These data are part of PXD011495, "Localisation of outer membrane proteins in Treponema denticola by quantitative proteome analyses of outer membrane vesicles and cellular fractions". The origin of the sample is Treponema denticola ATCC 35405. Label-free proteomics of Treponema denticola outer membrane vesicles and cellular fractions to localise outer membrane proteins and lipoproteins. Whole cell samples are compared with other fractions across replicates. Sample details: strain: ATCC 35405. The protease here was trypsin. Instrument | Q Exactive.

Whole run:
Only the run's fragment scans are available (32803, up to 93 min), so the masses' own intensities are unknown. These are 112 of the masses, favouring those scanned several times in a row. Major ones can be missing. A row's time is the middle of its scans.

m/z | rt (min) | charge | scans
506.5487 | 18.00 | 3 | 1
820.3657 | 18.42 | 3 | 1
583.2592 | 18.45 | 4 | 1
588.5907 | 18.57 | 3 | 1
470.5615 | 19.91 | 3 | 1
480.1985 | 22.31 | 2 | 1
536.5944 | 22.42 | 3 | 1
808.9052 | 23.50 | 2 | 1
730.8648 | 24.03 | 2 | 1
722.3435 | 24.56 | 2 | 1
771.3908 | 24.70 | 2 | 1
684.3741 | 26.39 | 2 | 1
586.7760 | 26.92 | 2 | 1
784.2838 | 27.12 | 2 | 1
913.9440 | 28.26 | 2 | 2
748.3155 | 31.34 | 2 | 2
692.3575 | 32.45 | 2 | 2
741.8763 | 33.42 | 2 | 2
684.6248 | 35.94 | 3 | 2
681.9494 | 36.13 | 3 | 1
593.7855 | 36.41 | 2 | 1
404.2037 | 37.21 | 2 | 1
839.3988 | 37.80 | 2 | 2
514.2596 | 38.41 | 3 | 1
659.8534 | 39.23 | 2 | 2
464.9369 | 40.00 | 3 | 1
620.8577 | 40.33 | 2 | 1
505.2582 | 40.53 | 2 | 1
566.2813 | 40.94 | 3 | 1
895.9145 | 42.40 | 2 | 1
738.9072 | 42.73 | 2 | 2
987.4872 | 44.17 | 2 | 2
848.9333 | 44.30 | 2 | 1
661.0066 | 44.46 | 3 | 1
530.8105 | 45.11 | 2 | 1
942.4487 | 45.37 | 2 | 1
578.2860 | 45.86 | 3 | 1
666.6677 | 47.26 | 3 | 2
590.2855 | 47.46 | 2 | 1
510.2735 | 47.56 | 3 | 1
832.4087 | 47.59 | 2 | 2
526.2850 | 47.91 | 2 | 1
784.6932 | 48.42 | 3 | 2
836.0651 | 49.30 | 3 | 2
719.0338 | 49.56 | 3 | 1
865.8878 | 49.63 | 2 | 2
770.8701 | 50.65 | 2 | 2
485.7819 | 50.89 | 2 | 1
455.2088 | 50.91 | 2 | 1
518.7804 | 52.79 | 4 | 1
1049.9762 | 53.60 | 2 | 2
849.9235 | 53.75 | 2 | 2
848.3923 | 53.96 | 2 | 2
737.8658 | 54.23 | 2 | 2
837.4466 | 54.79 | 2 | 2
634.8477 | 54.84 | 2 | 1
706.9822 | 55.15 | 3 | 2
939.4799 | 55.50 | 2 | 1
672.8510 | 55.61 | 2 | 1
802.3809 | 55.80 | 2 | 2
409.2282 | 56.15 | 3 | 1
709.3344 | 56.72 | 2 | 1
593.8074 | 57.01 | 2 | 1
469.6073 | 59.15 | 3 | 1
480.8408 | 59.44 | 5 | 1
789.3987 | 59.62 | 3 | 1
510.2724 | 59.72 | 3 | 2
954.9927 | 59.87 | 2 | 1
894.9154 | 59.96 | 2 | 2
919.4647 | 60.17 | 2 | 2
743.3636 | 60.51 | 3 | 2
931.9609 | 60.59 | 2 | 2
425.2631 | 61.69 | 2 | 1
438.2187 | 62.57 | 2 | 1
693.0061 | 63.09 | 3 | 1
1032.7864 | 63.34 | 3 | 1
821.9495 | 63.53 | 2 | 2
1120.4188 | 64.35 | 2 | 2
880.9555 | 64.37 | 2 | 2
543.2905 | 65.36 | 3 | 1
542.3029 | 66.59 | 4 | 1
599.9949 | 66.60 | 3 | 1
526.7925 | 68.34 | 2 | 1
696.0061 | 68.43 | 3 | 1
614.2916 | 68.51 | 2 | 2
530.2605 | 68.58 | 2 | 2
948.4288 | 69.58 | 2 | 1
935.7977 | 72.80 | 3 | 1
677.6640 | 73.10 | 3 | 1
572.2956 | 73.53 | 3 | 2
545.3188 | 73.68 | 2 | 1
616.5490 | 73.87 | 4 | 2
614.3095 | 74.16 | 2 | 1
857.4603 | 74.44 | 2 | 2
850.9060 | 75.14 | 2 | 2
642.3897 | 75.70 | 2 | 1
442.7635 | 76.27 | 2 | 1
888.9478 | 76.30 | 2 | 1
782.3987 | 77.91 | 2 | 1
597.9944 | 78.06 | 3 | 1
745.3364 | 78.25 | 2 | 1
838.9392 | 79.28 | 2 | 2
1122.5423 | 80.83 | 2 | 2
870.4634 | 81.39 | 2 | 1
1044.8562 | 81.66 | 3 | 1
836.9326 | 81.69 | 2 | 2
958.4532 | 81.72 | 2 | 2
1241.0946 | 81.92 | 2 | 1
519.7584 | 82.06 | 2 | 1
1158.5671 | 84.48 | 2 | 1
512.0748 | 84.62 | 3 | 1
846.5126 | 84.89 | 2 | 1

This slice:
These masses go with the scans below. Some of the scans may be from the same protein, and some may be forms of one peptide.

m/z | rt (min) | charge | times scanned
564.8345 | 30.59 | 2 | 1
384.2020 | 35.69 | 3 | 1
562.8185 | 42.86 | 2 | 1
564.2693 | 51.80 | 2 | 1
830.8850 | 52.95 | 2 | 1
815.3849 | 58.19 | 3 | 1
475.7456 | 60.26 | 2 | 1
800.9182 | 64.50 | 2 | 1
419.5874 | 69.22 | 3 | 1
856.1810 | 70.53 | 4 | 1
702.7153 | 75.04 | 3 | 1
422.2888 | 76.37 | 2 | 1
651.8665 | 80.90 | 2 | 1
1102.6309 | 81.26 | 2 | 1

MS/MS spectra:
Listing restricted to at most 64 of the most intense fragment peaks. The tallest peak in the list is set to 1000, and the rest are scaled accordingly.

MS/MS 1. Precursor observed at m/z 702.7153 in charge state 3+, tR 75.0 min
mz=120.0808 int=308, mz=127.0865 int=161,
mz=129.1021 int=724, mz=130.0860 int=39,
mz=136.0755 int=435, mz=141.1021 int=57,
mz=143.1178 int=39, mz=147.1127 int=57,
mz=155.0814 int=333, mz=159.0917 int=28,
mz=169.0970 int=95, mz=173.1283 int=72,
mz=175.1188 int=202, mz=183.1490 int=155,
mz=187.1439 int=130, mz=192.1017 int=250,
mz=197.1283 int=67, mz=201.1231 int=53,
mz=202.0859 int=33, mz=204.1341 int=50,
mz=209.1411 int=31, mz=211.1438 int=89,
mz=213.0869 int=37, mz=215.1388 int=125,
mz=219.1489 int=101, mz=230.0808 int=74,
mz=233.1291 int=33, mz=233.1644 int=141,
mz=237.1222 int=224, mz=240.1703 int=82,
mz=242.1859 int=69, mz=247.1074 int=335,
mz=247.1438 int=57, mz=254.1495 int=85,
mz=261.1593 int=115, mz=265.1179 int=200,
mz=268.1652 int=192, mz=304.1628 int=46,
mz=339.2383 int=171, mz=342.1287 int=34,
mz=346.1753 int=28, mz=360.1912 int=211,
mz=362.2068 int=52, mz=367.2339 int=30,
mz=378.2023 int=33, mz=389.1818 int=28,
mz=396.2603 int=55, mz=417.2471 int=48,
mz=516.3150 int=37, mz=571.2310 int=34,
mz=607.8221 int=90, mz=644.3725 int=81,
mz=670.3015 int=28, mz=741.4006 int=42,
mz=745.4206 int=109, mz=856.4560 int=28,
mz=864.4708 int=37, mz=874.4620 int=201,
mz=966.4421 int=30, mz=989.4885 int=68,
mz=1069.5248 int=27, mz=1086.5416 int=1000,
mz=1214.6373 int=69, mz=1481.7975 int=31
Ranking: {"YTIFVGPLKPDETGAVLER selected as M+1": "almost certain, 99%"}
Peak identities: 120.0808 immonium F | 127.0865 int(GP-CO) | 136.0755 immonium Y | 155.0814 int(GP) | 175.1188 y1 | 183.1490 int(PL-CO) | 187.1439 int(TI-CO) | 197.1283 int(TI-H2O) | 211.1438 int(PL) | 213.0869 int(PD) | 215.1388 int(TI) | 219.1489 int(FV-CO) | 233.1644 int(IF-CO) | 237.1222 a2 | 242.1859 int(LK) | 247.1074 b2-H2O | 247.1438 int(FV) | 254.1495 int(VGP) | 261.1593 int(IF) | 265.1179 b2 | 268.1652 int(GPL) | 304.1628 y2 | 339.2383 int(PLK) | 342.1287 int(PDE) | 360.1912 b3-H2O | 362.2068 int(TIF) | 367.2339 int(VGPL) | 378.2023 b3 | 396.2603 int(GPLK) | 417.2471 y3 | 516.3150 y4 | 607.8221 y11²⁺ | 644.3725 y6 | 741.4006 y14²⁺ | 745.4206 y7 | 856.4560 y8-H2O | 864.4708 y16²⁺ | 874.4620 y8 | 989.4885 y9 | 1069.5248 y10-NH3 | 1086.5416 y10 | 1214.6373 y11 | 1481.7975 y14

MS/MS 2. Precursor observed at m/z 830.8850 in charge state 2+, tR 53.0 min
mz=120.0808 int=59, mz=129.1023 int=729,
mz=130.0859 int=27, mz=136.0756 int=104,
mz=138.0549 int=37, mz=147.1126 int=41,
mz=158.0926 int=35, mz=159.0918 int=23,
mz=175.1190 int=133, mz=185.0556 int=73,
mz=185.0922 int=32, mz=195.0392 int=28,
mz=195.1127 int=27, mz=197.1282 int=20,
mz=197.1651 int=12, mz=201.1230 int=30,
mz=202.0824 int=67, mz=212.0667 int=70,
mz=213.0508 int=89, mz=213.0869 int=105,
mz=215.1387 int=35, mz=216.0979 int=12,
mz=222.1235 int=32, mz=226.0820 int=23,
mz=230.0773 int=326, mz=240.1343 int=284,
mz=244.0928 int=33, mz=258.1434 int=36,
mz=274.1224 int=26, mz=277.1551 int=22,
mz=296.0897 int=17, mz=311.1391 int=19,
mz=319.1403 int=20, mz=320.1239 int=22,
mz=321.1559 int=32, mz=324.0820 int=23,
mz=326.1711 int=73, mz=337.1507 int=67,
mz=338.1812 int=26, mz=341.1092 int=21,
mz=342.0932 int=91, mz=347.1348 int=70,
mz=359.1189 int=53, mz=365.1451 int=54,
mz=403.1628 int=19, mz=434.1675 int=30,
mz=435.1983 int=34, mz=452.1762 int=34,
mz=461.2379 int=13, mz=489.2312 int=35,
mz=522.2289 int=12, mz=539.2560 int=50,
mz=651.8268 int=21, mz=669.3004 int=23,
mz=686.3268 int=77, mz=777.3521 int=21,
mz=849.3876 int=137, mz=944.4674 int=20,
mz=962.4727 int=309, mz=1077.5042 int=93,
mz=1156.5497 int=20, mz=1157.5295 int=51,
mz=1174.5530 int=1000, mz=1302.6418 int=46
Ranking: {"DNEKPDIYFSNYR": "almost certain, 99%"}
Peak identities: 120.0808 immonium F | 136.0756 immonium Y | 158.0926 y1-NH3 | 175.1190 y1 | 185.0922 int(PD-CO) | 202.0824 a2 | 212.0667 b2-H2O | 213.0508 b2-NH3 | 213.0869 int(PD) | 216.0979 int(NE-CO) | 226.0820 int(NE-H2O) | 230.0773 b2 | 240.1343 int(EK-H2O) | 244.0928 int(NE) | 258.1434 int(EK) | 277.1551 int(IY) | 311.1391 int(YF) | 321.1559 y2-NH3 | 326.1711 int(PDI) | 338.1812 y2 | 341.1092 b3-H2O | 342.0932 b3-NH3 | 347.1348 int(SNY-H2O) | 359.1189 b3 | 365.1451 int(SNY) | 435.1983 y3-NH3 | 489.2312 int(PDIY) | 522.2289 y4-NH3 | 539.2560 y4 | 651.8268 y10²⁺ | 669.3004 y5-NH3 | 686.3268 y5 | 849.3876 y6 | 944.4674 y7-H2O | 962.4727 y7 | 1077.5042 y8 | 1156.5497 y9-H2O | 1157.5295 y9-NH3 | 1174.5530 y9 | 1302.6418 y10

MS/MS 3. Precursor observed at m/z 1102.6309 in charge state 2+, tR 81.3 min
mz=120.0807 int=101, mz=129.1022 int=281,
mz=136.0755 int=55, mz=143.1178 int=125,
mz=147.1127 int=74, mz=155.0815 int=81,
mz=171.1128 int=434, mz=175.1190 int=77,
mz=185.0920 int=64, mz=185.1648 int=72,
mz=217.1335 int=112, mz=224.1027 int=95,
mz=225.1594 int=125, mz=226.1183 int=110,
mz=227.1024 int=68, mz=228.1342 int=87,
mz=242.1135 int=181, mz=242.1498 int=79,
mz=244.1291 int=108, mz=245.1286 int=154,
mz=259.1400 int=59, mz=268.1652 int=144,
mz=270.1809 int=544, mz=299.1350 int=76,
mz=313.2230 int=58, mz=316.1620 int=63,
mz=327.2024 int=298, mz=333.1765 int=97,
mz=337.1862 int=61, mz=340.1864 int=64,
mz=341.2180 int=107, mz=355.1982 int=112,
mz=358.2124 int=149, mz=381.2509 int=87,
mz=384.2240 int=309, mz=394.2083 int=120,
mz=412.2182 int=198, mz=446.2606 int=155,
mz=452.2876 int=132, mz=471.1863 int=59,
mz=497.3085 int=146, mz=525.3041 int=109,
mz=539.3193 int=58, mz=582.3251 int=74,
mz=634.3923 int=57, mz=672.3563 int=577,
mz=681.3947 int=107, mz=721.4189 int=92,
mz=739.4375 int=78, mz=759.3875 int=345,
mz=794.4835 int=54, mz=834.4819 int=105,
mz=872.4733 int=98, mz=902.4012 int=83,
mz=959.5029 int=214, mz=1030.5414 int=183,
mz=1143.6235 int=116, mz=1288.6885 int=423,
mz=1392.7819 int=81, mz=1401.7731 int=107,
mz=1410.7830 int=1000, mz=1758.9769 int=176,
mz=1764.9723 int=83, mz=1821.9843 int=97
Ranking: {"AVVIGPSGIPGLLASLSPELGEK": "almost certain, 99%"}
Peak identities: 129.1022 y1-H2O | 143.1178 a2 | 147.1127 y1 | 155.0815 int(GP) | 171.1128 b2 | 185.0920 int(PS) | 224.1027 int(GPS-H2O) | 227.1024 int(PE) | 242.1135 int(GPS) | 268.1652 int(IGP) | 270.1809 b3 | 299.1350 int(GPSG) | 333.1765 y3 | 340.1864 int(PEL) | 355.1982 int(IGPS) | 381.2509 int(IPGL) | 446.2606 y4 | 452.2876 int(PGLLA) | 539.3193 int(PGLLAS) | 672.3563 y6 | 681.3947 b8 | 759.3875 y7 | 794.4835 b9 | 872.4733 y8 | 959.5029 y9 | 1030.5414 y10 | 1143.6235 y11 | 1392.7819 y14-H2O | 1410.7830 y14 | 1764.9723 y18 | 1821.9843 y19

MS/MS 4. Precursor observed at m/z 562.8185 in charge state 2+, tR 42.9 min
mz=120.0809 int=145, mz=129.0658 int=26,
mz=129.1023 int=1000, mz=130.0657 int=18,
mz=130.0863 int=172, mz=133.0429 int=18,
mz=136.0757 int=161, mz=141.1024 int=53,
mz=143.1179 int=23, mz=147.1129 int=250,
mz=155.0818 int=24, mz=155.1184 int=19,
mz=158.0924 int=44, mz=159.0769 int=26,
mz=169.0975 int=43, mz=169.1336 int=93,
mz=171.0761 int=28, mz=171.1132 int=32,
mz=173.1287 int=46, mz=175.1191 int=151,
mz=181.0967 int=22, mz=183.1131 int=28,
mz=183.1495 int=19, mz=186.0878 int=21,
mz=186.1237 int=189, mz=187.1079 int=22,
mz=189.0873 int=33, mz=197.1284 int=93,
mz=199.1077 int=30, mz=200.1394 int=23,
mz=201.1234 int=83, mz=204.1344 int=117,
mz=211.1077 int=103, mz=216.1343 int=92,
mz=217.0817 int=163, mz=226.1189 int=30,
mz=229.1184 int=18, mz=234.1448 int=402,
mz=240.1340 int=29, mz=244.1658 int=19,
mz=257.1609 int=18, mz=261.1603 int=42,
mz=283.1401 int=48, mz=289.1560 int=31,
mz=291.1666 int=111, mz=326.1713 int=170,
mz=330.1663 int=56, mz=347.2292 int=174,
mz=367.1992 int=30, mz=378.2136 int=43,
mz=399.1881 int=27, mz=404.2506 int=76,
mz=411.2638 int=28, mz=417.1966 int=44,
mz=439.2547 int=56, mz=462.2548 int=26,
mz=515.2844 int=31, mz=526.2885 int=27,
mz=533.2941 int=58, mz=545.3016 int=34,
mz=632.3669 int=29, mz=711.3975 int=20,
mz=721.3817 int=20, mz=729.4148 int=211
Ranking: {"IN(-nh3)GKPVELSGK": "more likely than not, 70%"}
Peak identities: 129.1023 y1-H2O | 130.0863 y1-NH3 | 147.1129 y1 | 183.1131 a2 | 186.1237 y2-H2O | 187.1079 y2-NH3 | 204.1344 y2 | 211.1077 b2 | 240.1340 a3 | 283.1401 int(N(-nh3)GK) | 291.1666 y3 | 326.1713 int(PVE) | 330.1663 int(ELS) | 378.2136 b4-H2O | 404.2506 y4 | 439.2547 int(PVEL) | 515.2844 y5-H2O | 526.2885 int(PVELS) | 533.2941 y5 | 632.3669 y6 | 711.3975 y7-H2O | 721.3817 b7 | 729.4148 y7

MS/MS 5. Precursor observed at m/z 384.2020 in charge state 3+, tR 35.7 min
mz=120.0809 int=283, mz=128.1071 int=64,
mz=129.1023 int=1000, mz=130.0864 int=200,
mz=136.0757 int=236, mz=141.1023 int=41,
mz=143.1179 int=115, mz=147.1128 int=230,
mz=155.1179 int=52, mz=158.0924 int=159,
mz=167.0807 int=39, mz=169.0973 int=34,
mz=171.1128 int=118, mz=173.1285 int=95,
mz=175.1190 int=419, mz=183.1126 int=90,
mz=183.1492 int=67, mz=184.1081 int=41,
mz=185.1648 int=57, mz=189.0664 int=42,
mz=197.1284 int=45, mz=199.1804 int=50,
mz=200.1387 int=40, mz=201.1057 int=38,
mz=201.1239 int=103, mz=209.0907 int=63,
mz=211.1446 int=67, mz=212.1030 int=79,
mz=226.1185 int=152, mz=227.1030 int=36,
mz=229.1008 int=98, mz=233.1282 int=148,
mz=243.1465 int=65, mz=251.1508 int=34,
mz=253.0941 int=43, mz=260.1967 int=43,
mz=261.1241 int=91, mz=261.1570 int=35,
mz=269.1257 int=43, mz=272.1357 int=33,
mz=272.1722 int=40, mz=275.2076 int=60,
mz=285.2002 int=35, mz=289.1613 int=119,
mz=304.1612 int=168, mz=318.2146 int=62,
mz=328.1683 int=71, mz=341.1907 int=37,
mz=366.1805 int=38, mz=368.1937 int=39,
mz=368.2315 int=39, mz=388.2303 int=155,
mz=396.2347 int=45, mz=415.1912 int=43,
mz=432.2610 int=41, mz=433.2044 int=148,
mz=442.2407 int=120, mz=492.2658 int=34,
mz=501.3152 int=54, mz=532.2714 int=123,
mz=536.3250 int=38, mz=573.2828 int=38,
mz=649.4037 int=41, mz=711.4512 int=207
Ranking: {"KYPMVVEER": "almost certain, 99%"}
Peak identities: 136.0757 immonium Y | 158.0924 y1-NH3 | 175.1190 y1 | 304.1612 y2 | 415.1912 y3-H2O | 433.2044 y3 | 532.2714 y4

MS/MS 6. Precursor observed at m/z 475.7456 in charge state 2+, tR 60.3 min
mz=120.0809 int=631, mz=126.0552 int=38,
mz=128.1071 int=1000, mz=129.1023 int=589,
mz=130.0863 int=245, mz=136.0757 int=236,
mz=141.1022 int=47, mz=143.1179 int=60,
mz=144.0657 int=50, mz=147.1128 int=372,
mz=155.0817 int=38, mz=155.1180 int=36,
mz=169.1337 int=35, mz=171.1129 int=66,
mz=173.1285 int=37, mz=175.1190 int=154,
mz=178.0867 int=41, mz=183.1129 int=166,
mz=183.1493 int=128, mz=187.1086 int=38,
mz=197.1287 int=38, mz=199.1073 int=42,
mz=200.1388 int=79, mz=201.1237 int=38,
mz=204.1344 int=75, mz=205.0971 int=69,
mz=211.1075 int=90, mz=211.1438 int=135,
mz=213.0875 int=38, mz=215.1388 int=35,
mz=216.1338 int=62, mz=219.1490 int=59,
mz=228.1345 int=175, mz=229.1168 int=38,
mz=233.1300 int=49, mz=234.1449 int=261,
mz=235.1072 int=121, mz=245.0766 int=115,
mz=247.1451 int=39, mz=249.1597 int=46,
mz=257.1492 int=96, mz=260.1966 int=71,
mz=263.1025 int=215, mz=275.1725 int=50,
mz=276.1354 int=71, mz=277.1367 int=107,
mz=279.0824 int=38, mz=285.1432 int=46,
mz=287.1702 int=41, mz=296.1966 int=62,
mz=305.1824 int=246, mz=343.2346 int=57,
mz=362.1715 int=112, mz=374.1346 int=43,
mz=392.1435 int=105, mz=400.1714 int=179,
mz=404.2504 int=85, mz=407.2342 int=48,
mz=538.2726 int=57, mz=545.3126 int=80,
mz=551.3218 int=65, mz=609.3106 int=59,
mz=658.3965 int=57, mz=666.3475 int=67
Ranking: no reliable match

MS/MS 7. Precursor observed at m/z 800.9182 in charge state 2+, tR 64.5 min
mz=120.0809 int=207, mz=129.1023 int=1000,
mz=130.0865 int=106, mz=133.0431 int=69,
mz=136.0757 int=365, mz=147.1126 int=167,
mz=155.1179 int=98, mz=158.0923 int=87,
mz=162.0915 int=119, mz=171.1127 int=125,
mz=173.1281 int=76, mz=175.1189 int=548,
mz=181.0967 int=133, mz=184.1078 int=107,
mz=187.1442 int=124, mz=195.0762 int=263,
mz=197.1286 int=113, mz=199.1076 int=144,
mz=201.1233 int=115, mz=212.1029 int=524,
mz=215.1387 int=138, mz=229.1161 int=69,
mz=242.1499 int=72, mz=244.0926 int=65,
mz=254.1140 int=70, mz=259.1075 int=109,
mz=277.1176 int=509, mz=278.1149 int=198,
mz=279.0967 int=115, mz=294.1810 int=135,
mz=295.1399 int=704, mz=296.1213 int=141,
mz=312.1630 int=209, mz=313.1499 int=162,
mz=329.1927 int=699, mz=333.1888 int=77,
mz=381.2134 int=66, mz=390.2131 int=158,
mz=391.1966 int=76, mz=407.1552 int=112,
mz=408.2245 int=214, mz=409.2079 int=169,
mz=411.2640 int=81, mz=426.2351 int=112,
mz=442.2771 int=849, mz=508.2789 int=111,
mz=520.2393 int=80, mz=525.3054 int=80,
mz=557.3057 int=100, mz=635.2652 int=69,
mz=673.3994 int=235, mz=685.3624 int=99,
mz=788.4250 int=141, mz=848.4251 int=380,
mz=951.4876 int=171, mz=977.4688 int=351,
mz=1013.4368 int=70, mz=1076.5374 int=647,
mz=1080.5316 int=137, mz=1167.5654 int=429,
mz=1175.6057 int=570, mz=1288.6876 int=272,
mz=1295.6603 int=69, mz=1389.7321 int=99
Ranking: {"NPTLVVEYQDIPGR": "almost certain, 99%"}
Peak identities: 136.0757 immonium Y | 158.0923 y1-NH3 | 171.1127 int(PT-CO) | 175.1189 y1 | 181.0967 int(PT-H2O) | 184.1078 a2 | 187.1442 int(TL-CO) | 195.0762 b2-NH3 | 197.1286 int(TL-H2O) | 199.1076 int(PT) | 201.1233 int(VE-CO) | 212.1029 b2 | 215.1387 int(TL) | 229.1161 int(VE) | 244.0926 int(QD) | 295.1399 b3-H2O | 296.1213 b3-NH3 | 312.1630 y3-NH3 | 313.1499 b3 | 329.1927 y3 | 407.1552 int(YQD) | 408.2245 b4-H2O | 409.2079 b4-NH3 | 426.2351 b4 | 442.2771 y4 | 508.2789 b5-NH3 | 520.2393 int(VEYQ) | 525.3054 b5 | 557.3057 y5 | 685.3624 y6 | 848.4251 y7 | 977.4688 y8 | 1076.5374 y9 | 1175.6057 y10 | 1288.6876 y11 | 1389.7321 y12

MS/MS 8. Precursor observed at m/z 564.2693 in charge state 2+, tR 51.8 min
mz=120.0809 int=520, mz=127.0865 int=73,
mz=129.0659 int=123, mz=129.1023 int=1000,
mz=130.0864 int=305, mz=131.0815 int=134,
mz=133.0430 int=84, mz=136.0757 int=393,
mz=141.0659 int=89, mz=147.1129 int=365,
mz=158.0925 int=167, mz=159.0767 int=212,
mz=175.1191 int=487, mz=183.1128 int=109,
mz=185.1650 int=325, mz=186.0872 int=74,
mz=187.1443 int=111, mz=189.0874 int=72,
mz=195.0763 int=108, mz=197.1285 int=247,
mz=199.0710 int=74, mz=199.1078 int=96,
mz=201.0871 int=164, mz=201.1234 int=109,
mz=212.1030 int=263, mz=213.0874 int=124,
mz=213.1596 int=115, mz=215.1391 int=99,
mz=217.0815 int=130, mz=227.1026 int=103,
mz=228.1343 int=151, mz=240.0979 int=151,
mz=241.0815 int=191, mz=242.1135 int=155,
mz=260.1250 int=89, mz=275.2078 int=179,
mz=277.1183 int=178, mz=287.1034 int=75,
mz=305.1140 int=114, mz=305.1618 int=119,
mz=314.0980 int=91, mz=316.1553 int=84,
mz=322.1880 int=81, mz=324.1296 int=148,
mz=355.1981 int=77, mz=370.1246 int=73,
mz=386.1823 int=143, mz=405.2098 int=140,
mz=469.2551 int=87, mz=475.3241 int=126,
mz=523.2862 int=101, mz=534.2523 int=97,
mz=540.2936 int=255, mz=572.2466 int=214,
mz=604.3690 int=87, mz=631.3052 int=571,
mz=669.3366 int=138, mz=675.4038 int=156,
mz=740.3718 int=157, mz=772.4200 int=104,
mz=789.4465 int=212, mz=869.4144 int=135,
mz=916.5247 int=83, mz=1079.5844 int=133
Ranking: {"QEEAEAFFR selected as M+1": "highly likely, 90%"}
Peak identities: 120.0809 immonium F | 158.0925 y1-NH3 | 175.1191 y1 | 240.0979 b2-H2O | 241.0815 b2-NH3 | 305.1618 y2-NH3 | 322.1880 y2 | 370.1246 b3-NH3 | 469.2551 y3 | 540.2936 y4 | 669.3366 y5 | 740.3718 y6 | 869.4144 y7

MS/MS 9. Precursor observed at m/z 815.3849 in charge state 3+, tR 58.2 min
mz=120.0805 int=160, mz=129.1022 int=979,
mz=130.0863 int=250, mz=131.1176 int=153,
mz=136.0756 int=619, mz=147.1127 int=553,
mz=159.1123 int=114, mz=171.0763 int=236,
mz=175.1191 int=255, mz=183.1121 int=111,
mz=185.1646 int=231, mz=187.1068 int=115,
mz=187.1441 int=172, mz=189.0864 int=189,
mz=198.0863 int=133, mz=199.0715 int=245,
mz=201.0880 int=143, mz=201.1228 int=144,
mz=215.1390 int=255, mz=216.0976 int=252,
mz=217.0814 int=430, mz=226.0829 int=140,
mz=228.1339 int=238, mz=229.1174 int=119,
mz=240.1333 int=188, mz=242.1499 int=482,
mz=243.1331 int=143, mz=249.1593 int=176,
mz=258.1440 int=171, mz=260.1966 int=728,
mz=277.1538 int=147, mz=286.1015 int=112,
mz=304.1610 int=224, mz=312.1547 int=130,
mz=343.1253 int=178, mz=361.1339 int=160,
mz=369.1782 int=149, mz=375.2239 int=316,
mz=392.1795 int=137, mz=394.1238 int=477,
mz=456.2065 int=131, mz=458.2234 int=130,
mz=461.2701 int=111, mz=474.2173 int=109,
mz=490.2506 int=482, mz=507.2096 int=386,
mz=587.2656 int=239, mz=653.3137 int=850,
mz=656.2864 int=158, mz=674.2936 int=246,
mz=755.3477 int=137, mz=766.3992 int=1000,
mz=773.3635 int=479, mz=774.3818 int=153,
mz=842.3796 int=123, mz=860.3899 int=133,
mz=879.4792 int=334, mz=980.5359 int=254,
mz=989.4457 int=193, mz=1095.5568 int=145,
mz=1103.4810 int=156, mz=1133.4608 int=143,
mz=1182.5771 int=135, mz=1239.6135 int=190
Ranking: {"KEEAESVSENTGSDTILYDDLK selected as M+1": "almost certain, 99%"}
Peak identities: 129.1022 y1-H2O | 130.0863 y1-NH3 | 136.0756 immonium Y | 147.1127 y1 | 159.1123 int(SV-CO) | 187.1068 int(SV) | 187.1441 int(TI-CO) | 189.0864 int(ES-CO) | 198.0863 int(NT-H2O) | 199.0715 int(ES-H2O) | 201.0880 int(EA) | 201.1228 int(DL-CO) | 215.1390 int(TI) | 216.0976 int(NT) | 217.0814 int(ES) | 229.1174 int(DL) | 240.1333 b2-H2O | 249.1593 int(LY-CO) | 258.1440 b2 | 260.1966 y2 | 277.1538 int(LY) | 361.1339 int(TGSD) | 369.1782 b3-H2O | 375.2239 y3 | 392.1795 int(LYD) | 394.1238 int(YDD) | 458.2234 b4 | 490.2506 y4 | 507.2096 int(LYDD) | 587.2656 b5 | 653.3137 y5 | 656.2864 b6-H2O | 674.2936 b6 | 755.3477 b7-H2O | 766.3992 y6 | 773.3635 b7 | 842.3796 b8-H2O | 860.3899 b8 | 879.4792 y7 | 980.5359 y8 | 989.4457 b9 | 1095.5568 y9 | 1103.4810 b10 | 1182.5771 y10 | 1239.6135 y11

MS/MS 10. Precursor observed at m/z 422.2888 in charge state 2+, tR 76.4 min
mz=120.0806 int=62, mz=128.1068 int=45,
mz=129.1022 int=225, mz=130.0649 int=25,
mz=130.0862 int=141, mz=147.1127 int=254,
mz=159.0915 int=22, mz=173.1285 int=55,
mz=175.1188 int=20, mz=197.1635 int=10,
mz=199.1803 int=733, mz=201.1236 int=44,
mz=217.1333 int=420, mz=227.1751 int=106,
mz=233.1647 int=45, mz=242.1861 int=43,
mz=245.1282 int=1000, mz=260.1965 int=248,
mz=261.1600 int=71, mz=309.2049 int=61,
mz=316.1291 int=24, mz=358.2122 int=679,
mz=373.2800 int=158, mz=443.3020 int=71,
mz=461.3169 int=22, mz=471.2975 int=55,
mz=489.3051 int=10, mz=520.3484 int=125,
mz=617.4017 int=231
Ranking: {"IIPFLLK": "more likely than not, 80%"}
Peak identities: 120.0806 immonium F | 129.1022 y1-H2O | 130.0862 y1-NH3 | 147.1127 y1 | 199.1803 a2 | 217.1333 int(PF-CO) | 227.1751 b2 | 233.1647 int(FL-CO) | 242.1861 y2-H2O | 245.1282 int(PF) | 260.1965 y2 | 261.1600 int(FL) | 309.2049 y5²⁺ | 358.2122 int(IPF) | 373.2800 y3 | 443.3020 a4 | 471.2975 b4 | 520.3484 y4 | 617.4017 y5

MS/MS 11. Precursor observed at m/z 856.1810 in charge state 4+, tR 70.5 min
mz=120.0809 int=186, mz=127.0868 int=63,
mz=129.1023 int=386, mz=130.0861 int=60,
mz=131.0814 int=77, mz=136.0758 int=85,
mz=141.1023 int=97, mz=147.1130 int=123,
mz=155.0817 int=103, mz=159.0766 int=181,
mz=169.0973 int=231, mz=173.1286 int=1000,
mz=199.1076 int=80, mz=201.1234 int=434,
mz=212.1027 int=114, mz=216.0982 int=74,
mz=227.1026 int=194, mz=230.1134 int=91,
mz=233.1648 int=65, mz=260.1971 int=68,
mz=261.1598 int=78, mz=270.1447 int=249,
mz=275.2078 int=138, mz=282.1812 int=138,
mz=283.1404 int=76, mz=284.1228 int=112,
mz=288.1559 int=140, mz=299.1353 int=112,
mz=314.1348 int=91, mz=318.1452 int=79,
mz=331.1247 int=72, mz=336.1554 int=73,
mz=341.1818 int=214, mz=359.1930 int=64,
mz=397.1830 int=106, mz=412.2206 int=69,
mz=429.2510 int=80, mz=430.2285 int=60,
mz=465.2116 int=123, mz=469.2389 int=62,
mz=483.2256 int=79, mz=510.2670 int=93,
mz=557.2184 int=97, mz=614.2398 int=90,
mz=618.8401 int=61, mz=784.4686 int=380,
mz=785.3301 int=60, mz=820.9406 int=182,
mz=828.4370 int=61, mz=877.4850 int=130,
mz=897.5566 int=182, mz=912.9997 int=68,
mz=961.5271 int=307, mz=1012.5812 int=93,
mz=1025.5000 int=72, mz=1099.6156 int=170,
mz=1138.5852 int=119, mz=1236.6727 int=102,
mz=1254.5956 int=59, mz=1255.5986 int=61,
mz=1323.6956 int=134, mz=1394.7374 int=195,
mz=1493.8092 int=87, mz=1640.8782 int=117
Ranking: {"SISAAGPESQDLDNNPAIFVASHSDLPNANLKK selected as M+1": "highly likely, 90%"}
Peak identities: 120.0809 immonium F | 127.0868 int(GP-CO) | 129.1023 y1-H2O | 130.0861 y1-NH3 | 131.0814 int(SA-CO) | 141.1023 int(PA-CO) | 147.1130 y1 | 155.0817 int(GP) | 159.0766 int(SA) | 169.0973 int(PA) | 173.1286 a2 | 199.1076 int(PE-CO) | 201.1234 b2 | 212.1027 int(NP) | 216.0982 int(SQ) | 227.1026 int(PE) | 230.1134 int(SAA) | 233.1648 int(IF-CO) | 261.1598 int(IF) | 270.1447 b3-H2O | 275.2078 y2 | 282.1812 int(PAI) | 283.1404 int(NPA) | 284.1228 int(GPE) | 288.1559 b3 | 314.1348 int(PES) | 331.1247 int(SQD) | 341.1818 b4-H2O | 359.1930 b4 | 397.1830 int(NNPA) | 412.2206 b5-H2O | 429.2510 int(PAIF) | 430.2285 b5 | 469.2389 b6-H2O | 510.2670 int(PNANL) | 557.2184 int(PESQD) | 618.8401 y11²⁺ | 784.4686 y7 | 820.9406 y15²⁺ | 877.4850 y16²⁺ | 897.5566 y8 | 912.9997 y17²⁺ | 961.5271 y18²⁺ | 1012.5812 y9 | 1099.6156 y10 | 1236.6727 y11 | 1323.6956 y12 | 1394.7374 y13 | 1493.8092 y14 | 1640.8782 y15

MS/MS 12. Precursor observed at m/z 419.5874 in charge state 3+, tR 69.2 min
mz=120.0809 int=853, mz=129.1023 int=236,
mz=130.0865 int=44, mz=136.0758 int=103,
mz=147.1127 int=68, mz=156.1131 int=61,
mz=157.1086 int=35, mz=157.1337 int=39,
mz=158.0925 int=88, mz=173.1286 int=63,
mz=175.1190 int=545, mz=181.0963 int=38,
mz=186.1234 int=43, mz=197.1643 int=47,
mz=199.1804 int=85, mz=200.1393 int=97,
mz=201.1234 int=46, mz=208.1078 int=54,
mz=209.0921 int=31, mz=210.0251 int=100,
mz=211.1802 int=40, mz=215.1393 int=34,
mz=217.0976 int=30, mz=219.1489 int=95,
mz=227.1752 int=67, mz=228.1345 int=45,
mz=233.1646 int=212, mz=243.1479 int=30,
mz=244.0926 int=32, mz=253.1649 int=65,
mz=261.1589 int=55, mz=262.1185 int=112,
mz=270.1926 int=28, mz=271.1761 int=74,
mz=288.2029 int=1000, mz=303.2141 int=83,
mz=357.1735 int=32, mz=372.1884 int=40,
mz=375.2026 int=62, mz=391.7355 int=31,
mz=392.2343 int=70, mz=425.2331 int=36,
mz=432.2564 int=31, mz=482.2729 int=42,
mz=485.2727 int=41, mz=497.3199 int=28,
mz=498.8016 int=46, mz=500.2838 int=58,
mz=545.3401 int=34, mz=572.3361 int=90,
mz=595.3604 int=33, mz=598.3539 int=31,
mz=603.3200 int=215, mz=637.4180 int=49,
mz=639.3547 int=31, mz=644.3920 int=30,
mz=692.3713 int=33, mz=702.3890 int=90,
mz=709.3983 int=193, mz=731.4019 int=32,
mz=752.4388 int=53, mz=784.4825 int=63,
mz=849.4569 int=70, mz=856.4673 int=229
Ranking: {"IFNLLRPDIR": "almost certain, 99%"}
Peak identities: 120.0809 immonium F | 157.1086 y1-H2O | 158.0925 y1-NH3 | 175.1190 y1 | 199.1804 int(LL-CO) | 200.1393 int(NL-CO) | 227.1752 int(LL) | 228.1345 int(NL) | 233.1646 a2 | 243.1479 b2-H2O | 261.1589 b2 | 262.1185 int(FN) | 270.1926 y2-H2O | 271.1761 y2-NH3 | 288.2029 y2 | 375.2026 b3 | 482.2729 y4-H2O | 497.3199 int(NLLR) | 498.8016 y8²⁺ | 500.2838 y4 | 572.3361 y9²⁺ | 639.3547 y5-NH3 | 752.4388 y6-NH3

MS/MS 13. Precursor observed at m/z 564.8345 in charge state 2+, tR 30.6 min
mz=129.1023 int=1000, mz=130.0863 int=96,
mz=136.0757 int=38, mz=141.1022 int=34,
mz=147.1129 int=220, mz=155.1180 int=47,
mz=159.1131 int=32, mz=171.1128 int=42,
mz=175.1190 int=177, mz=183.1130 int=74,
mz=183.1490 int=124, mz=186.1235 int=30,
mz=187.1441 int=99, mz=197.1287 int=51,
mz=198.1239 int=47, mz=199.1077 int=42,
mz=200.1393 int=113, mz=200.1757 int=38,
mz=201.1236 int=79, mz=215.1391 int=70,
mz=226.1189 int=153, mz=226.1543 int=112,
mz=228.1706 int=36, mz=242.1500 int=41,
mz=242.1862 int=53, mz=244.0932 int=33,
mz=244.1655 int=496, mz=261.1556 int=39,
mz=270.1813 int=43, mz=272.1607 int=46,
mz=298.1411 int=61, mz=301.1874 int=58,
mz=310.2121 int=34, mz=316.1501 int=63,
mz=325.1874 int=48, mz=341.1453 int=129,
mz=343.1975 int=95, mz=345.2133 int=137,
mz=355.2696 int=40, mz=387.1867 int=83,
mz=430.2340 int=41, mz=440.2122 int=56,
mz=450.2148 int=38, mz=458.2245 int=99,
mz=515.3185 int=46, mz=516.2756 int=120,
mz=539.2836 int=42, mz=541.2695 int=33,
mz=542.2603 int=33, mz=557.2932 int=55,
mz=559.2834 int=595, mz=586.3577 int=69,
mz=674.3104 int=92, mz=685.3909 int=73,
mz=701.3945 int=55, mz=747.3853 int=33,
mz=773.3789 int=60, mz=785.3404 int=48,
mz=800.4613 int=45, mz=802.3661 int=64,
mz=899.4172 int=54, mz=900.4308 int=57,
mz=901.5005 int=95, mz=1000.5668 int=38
Ranking: {"KVDTVAAVTPK": "almost certain, 99%"}
Peak identities: 129.1023 y1-H2O | 130.0863 y1-NH3 | 147.1129 y1 | 200.1757 a2 | 226.1543 y2-H2O | 228.1706 b2 | 242.1500 int(VAA) | 244.1655 y2 | 272.1607 b5²⁺ | 298.1411 int(VDT-H2O) | 316.1501 int(VDT) | 325.1874 b3-H2O | 343.1975 b3 | 345.2133 y3 | 387.1867 int(DTVA) | 515.3185 y5 | 586.3577 y6 | 685.3909 b7 | 901.5005 y9 | 1000.5668 y10

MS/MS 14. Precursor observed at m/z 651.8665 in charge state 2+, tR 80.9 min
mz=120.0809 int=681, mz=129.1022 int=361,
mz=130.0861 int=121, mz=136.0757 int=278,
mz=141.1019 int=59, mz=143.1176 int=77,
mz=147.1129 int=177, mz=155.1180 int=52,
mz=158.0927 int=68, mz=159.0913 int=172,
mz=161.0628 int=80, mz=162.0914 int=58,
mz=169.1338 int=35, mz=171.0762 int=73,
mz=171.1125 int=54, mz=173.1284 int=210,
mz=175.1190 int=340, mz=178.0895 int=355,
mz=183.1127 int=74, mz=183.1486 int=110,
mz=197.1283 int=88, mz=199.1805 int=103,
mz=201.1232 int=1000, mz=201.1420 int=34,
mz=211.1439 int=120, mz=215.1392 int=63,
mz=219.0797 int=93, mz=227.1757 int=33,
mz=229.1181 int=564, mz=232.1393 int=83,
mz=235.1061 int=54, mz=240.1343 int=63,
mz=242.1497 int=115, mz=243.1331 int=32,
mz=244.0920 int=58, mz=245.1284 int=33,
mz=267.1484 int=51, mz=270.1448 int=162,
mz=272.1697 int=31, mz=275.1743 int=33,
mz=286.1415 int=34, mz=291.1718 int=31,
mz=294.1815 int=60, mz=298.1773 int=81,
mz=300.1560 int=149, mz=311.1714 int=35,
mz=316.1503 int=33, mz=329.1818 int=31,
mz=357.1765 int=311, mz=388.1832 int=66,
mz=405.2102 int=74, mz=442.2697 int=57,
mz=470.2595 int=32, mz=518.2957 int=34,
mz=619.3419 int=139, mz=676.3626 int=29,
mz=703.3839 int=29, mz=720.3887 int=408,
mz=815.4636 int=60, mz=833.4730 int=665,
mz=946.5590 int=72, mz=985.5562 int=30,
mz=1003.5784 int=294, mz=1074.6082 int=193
Ranking: {"DLAGILTTLTER": "almost certain, 99%"}
Peak identities: 143.1176 int(GI-CO) | 158.0927 y1-NH3 | 171.1125 int(GI) | 175.1190 y1 | 197.1283 int(LT-H2O) | 199.1805 int(IL-CO) | 201.1232 a2 | 215.1392 int(LT) | 227.1757 int(IL) | 229.1181 b2 | 242.1497 int(LAG) | 300.1560 b3 | 329.1818 a4 | 357.1765 b4 | 388.1832 y3-NH3 | 405.2102 y3 | 442.2697 a5 | 470.2595 b5 | 518.2957 y4 | 619.3419 y5 | 720.3887 y6 | 815.4636 y7-H2O | 833.4730 y7 | 946.5590 y8 | 1003.5784 y9 | 1074.6082 y10

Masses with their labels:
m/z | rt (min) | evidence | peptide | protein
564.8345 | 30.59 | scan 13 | KVDTVAAVTPK | Lipoprotein, putative (Q73NG7)
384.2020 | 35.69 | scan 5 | KYPMVVEER | Lipoprotein, putative (Q73NG7)
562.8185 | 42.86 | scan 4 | IN(-nh3)GKPVELSGK (uncertain) | sdhB, if the peptide is right
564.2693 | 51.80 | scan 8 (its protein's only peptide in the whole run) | QEEAEAFFR selected as M+1 | TPR domain protein (Q73R78) (rests on one peptide)
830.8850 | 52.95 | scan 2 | DNEKPDIYFSNYR | Hydrolase, haloacid dehalogenase-like family (Q73KC4)
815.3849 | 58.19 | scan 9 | KEEAESVSENTGSDTILYDDLK selected as M+1 | Lipoprotein, putative (Q73NG7)
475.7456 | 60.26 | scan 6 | unknown | -
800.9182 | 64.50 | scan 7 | NPTLVVEYQDIPGR | sdhB
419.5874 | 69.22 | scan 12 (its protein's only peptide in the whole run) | IFNLLRPDIR | TPR domain protein (Q73R78) (rests on one peptide)
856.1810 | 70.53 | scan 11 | SISAAGPESQDLDNNPAIFVASHSDLPNANLKK selected as M+1 | Lipoprotein, putative (Q73NG7)
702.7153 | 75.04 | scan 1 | YTIFVGPLKPDETGAVLER selected as M+1 | Lipoprotein, putative (Q73NG7)
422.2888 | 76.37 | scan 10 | IIPFLLK (uncertain) | Hydrolase, haloacid dehalogenase-like family (Q73KC4), if the peptide is right
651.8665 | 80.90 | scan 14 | DLAGILTTLTER | ruvB
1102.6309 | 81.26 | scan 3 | AVVIGPSGIPGLLASLSPELGEK | Lipoprotein, putative (Q73NG7)

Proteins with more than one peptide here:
- Scans 1, 3, 5, 9, 11 and 13: 6 peptides of Lipoprotein, putative (TDE_1185, Q73NG7). These scans cover residues 65-87, 115-168, 304-314, 409-417 and 425-443 of its 458 residues.
- Scans 8 and 12: 2 peptides of TPR domain protein (TDE_0213, Q73R78). These scans cover residues 77-86 and 351-359 of its 380 residues.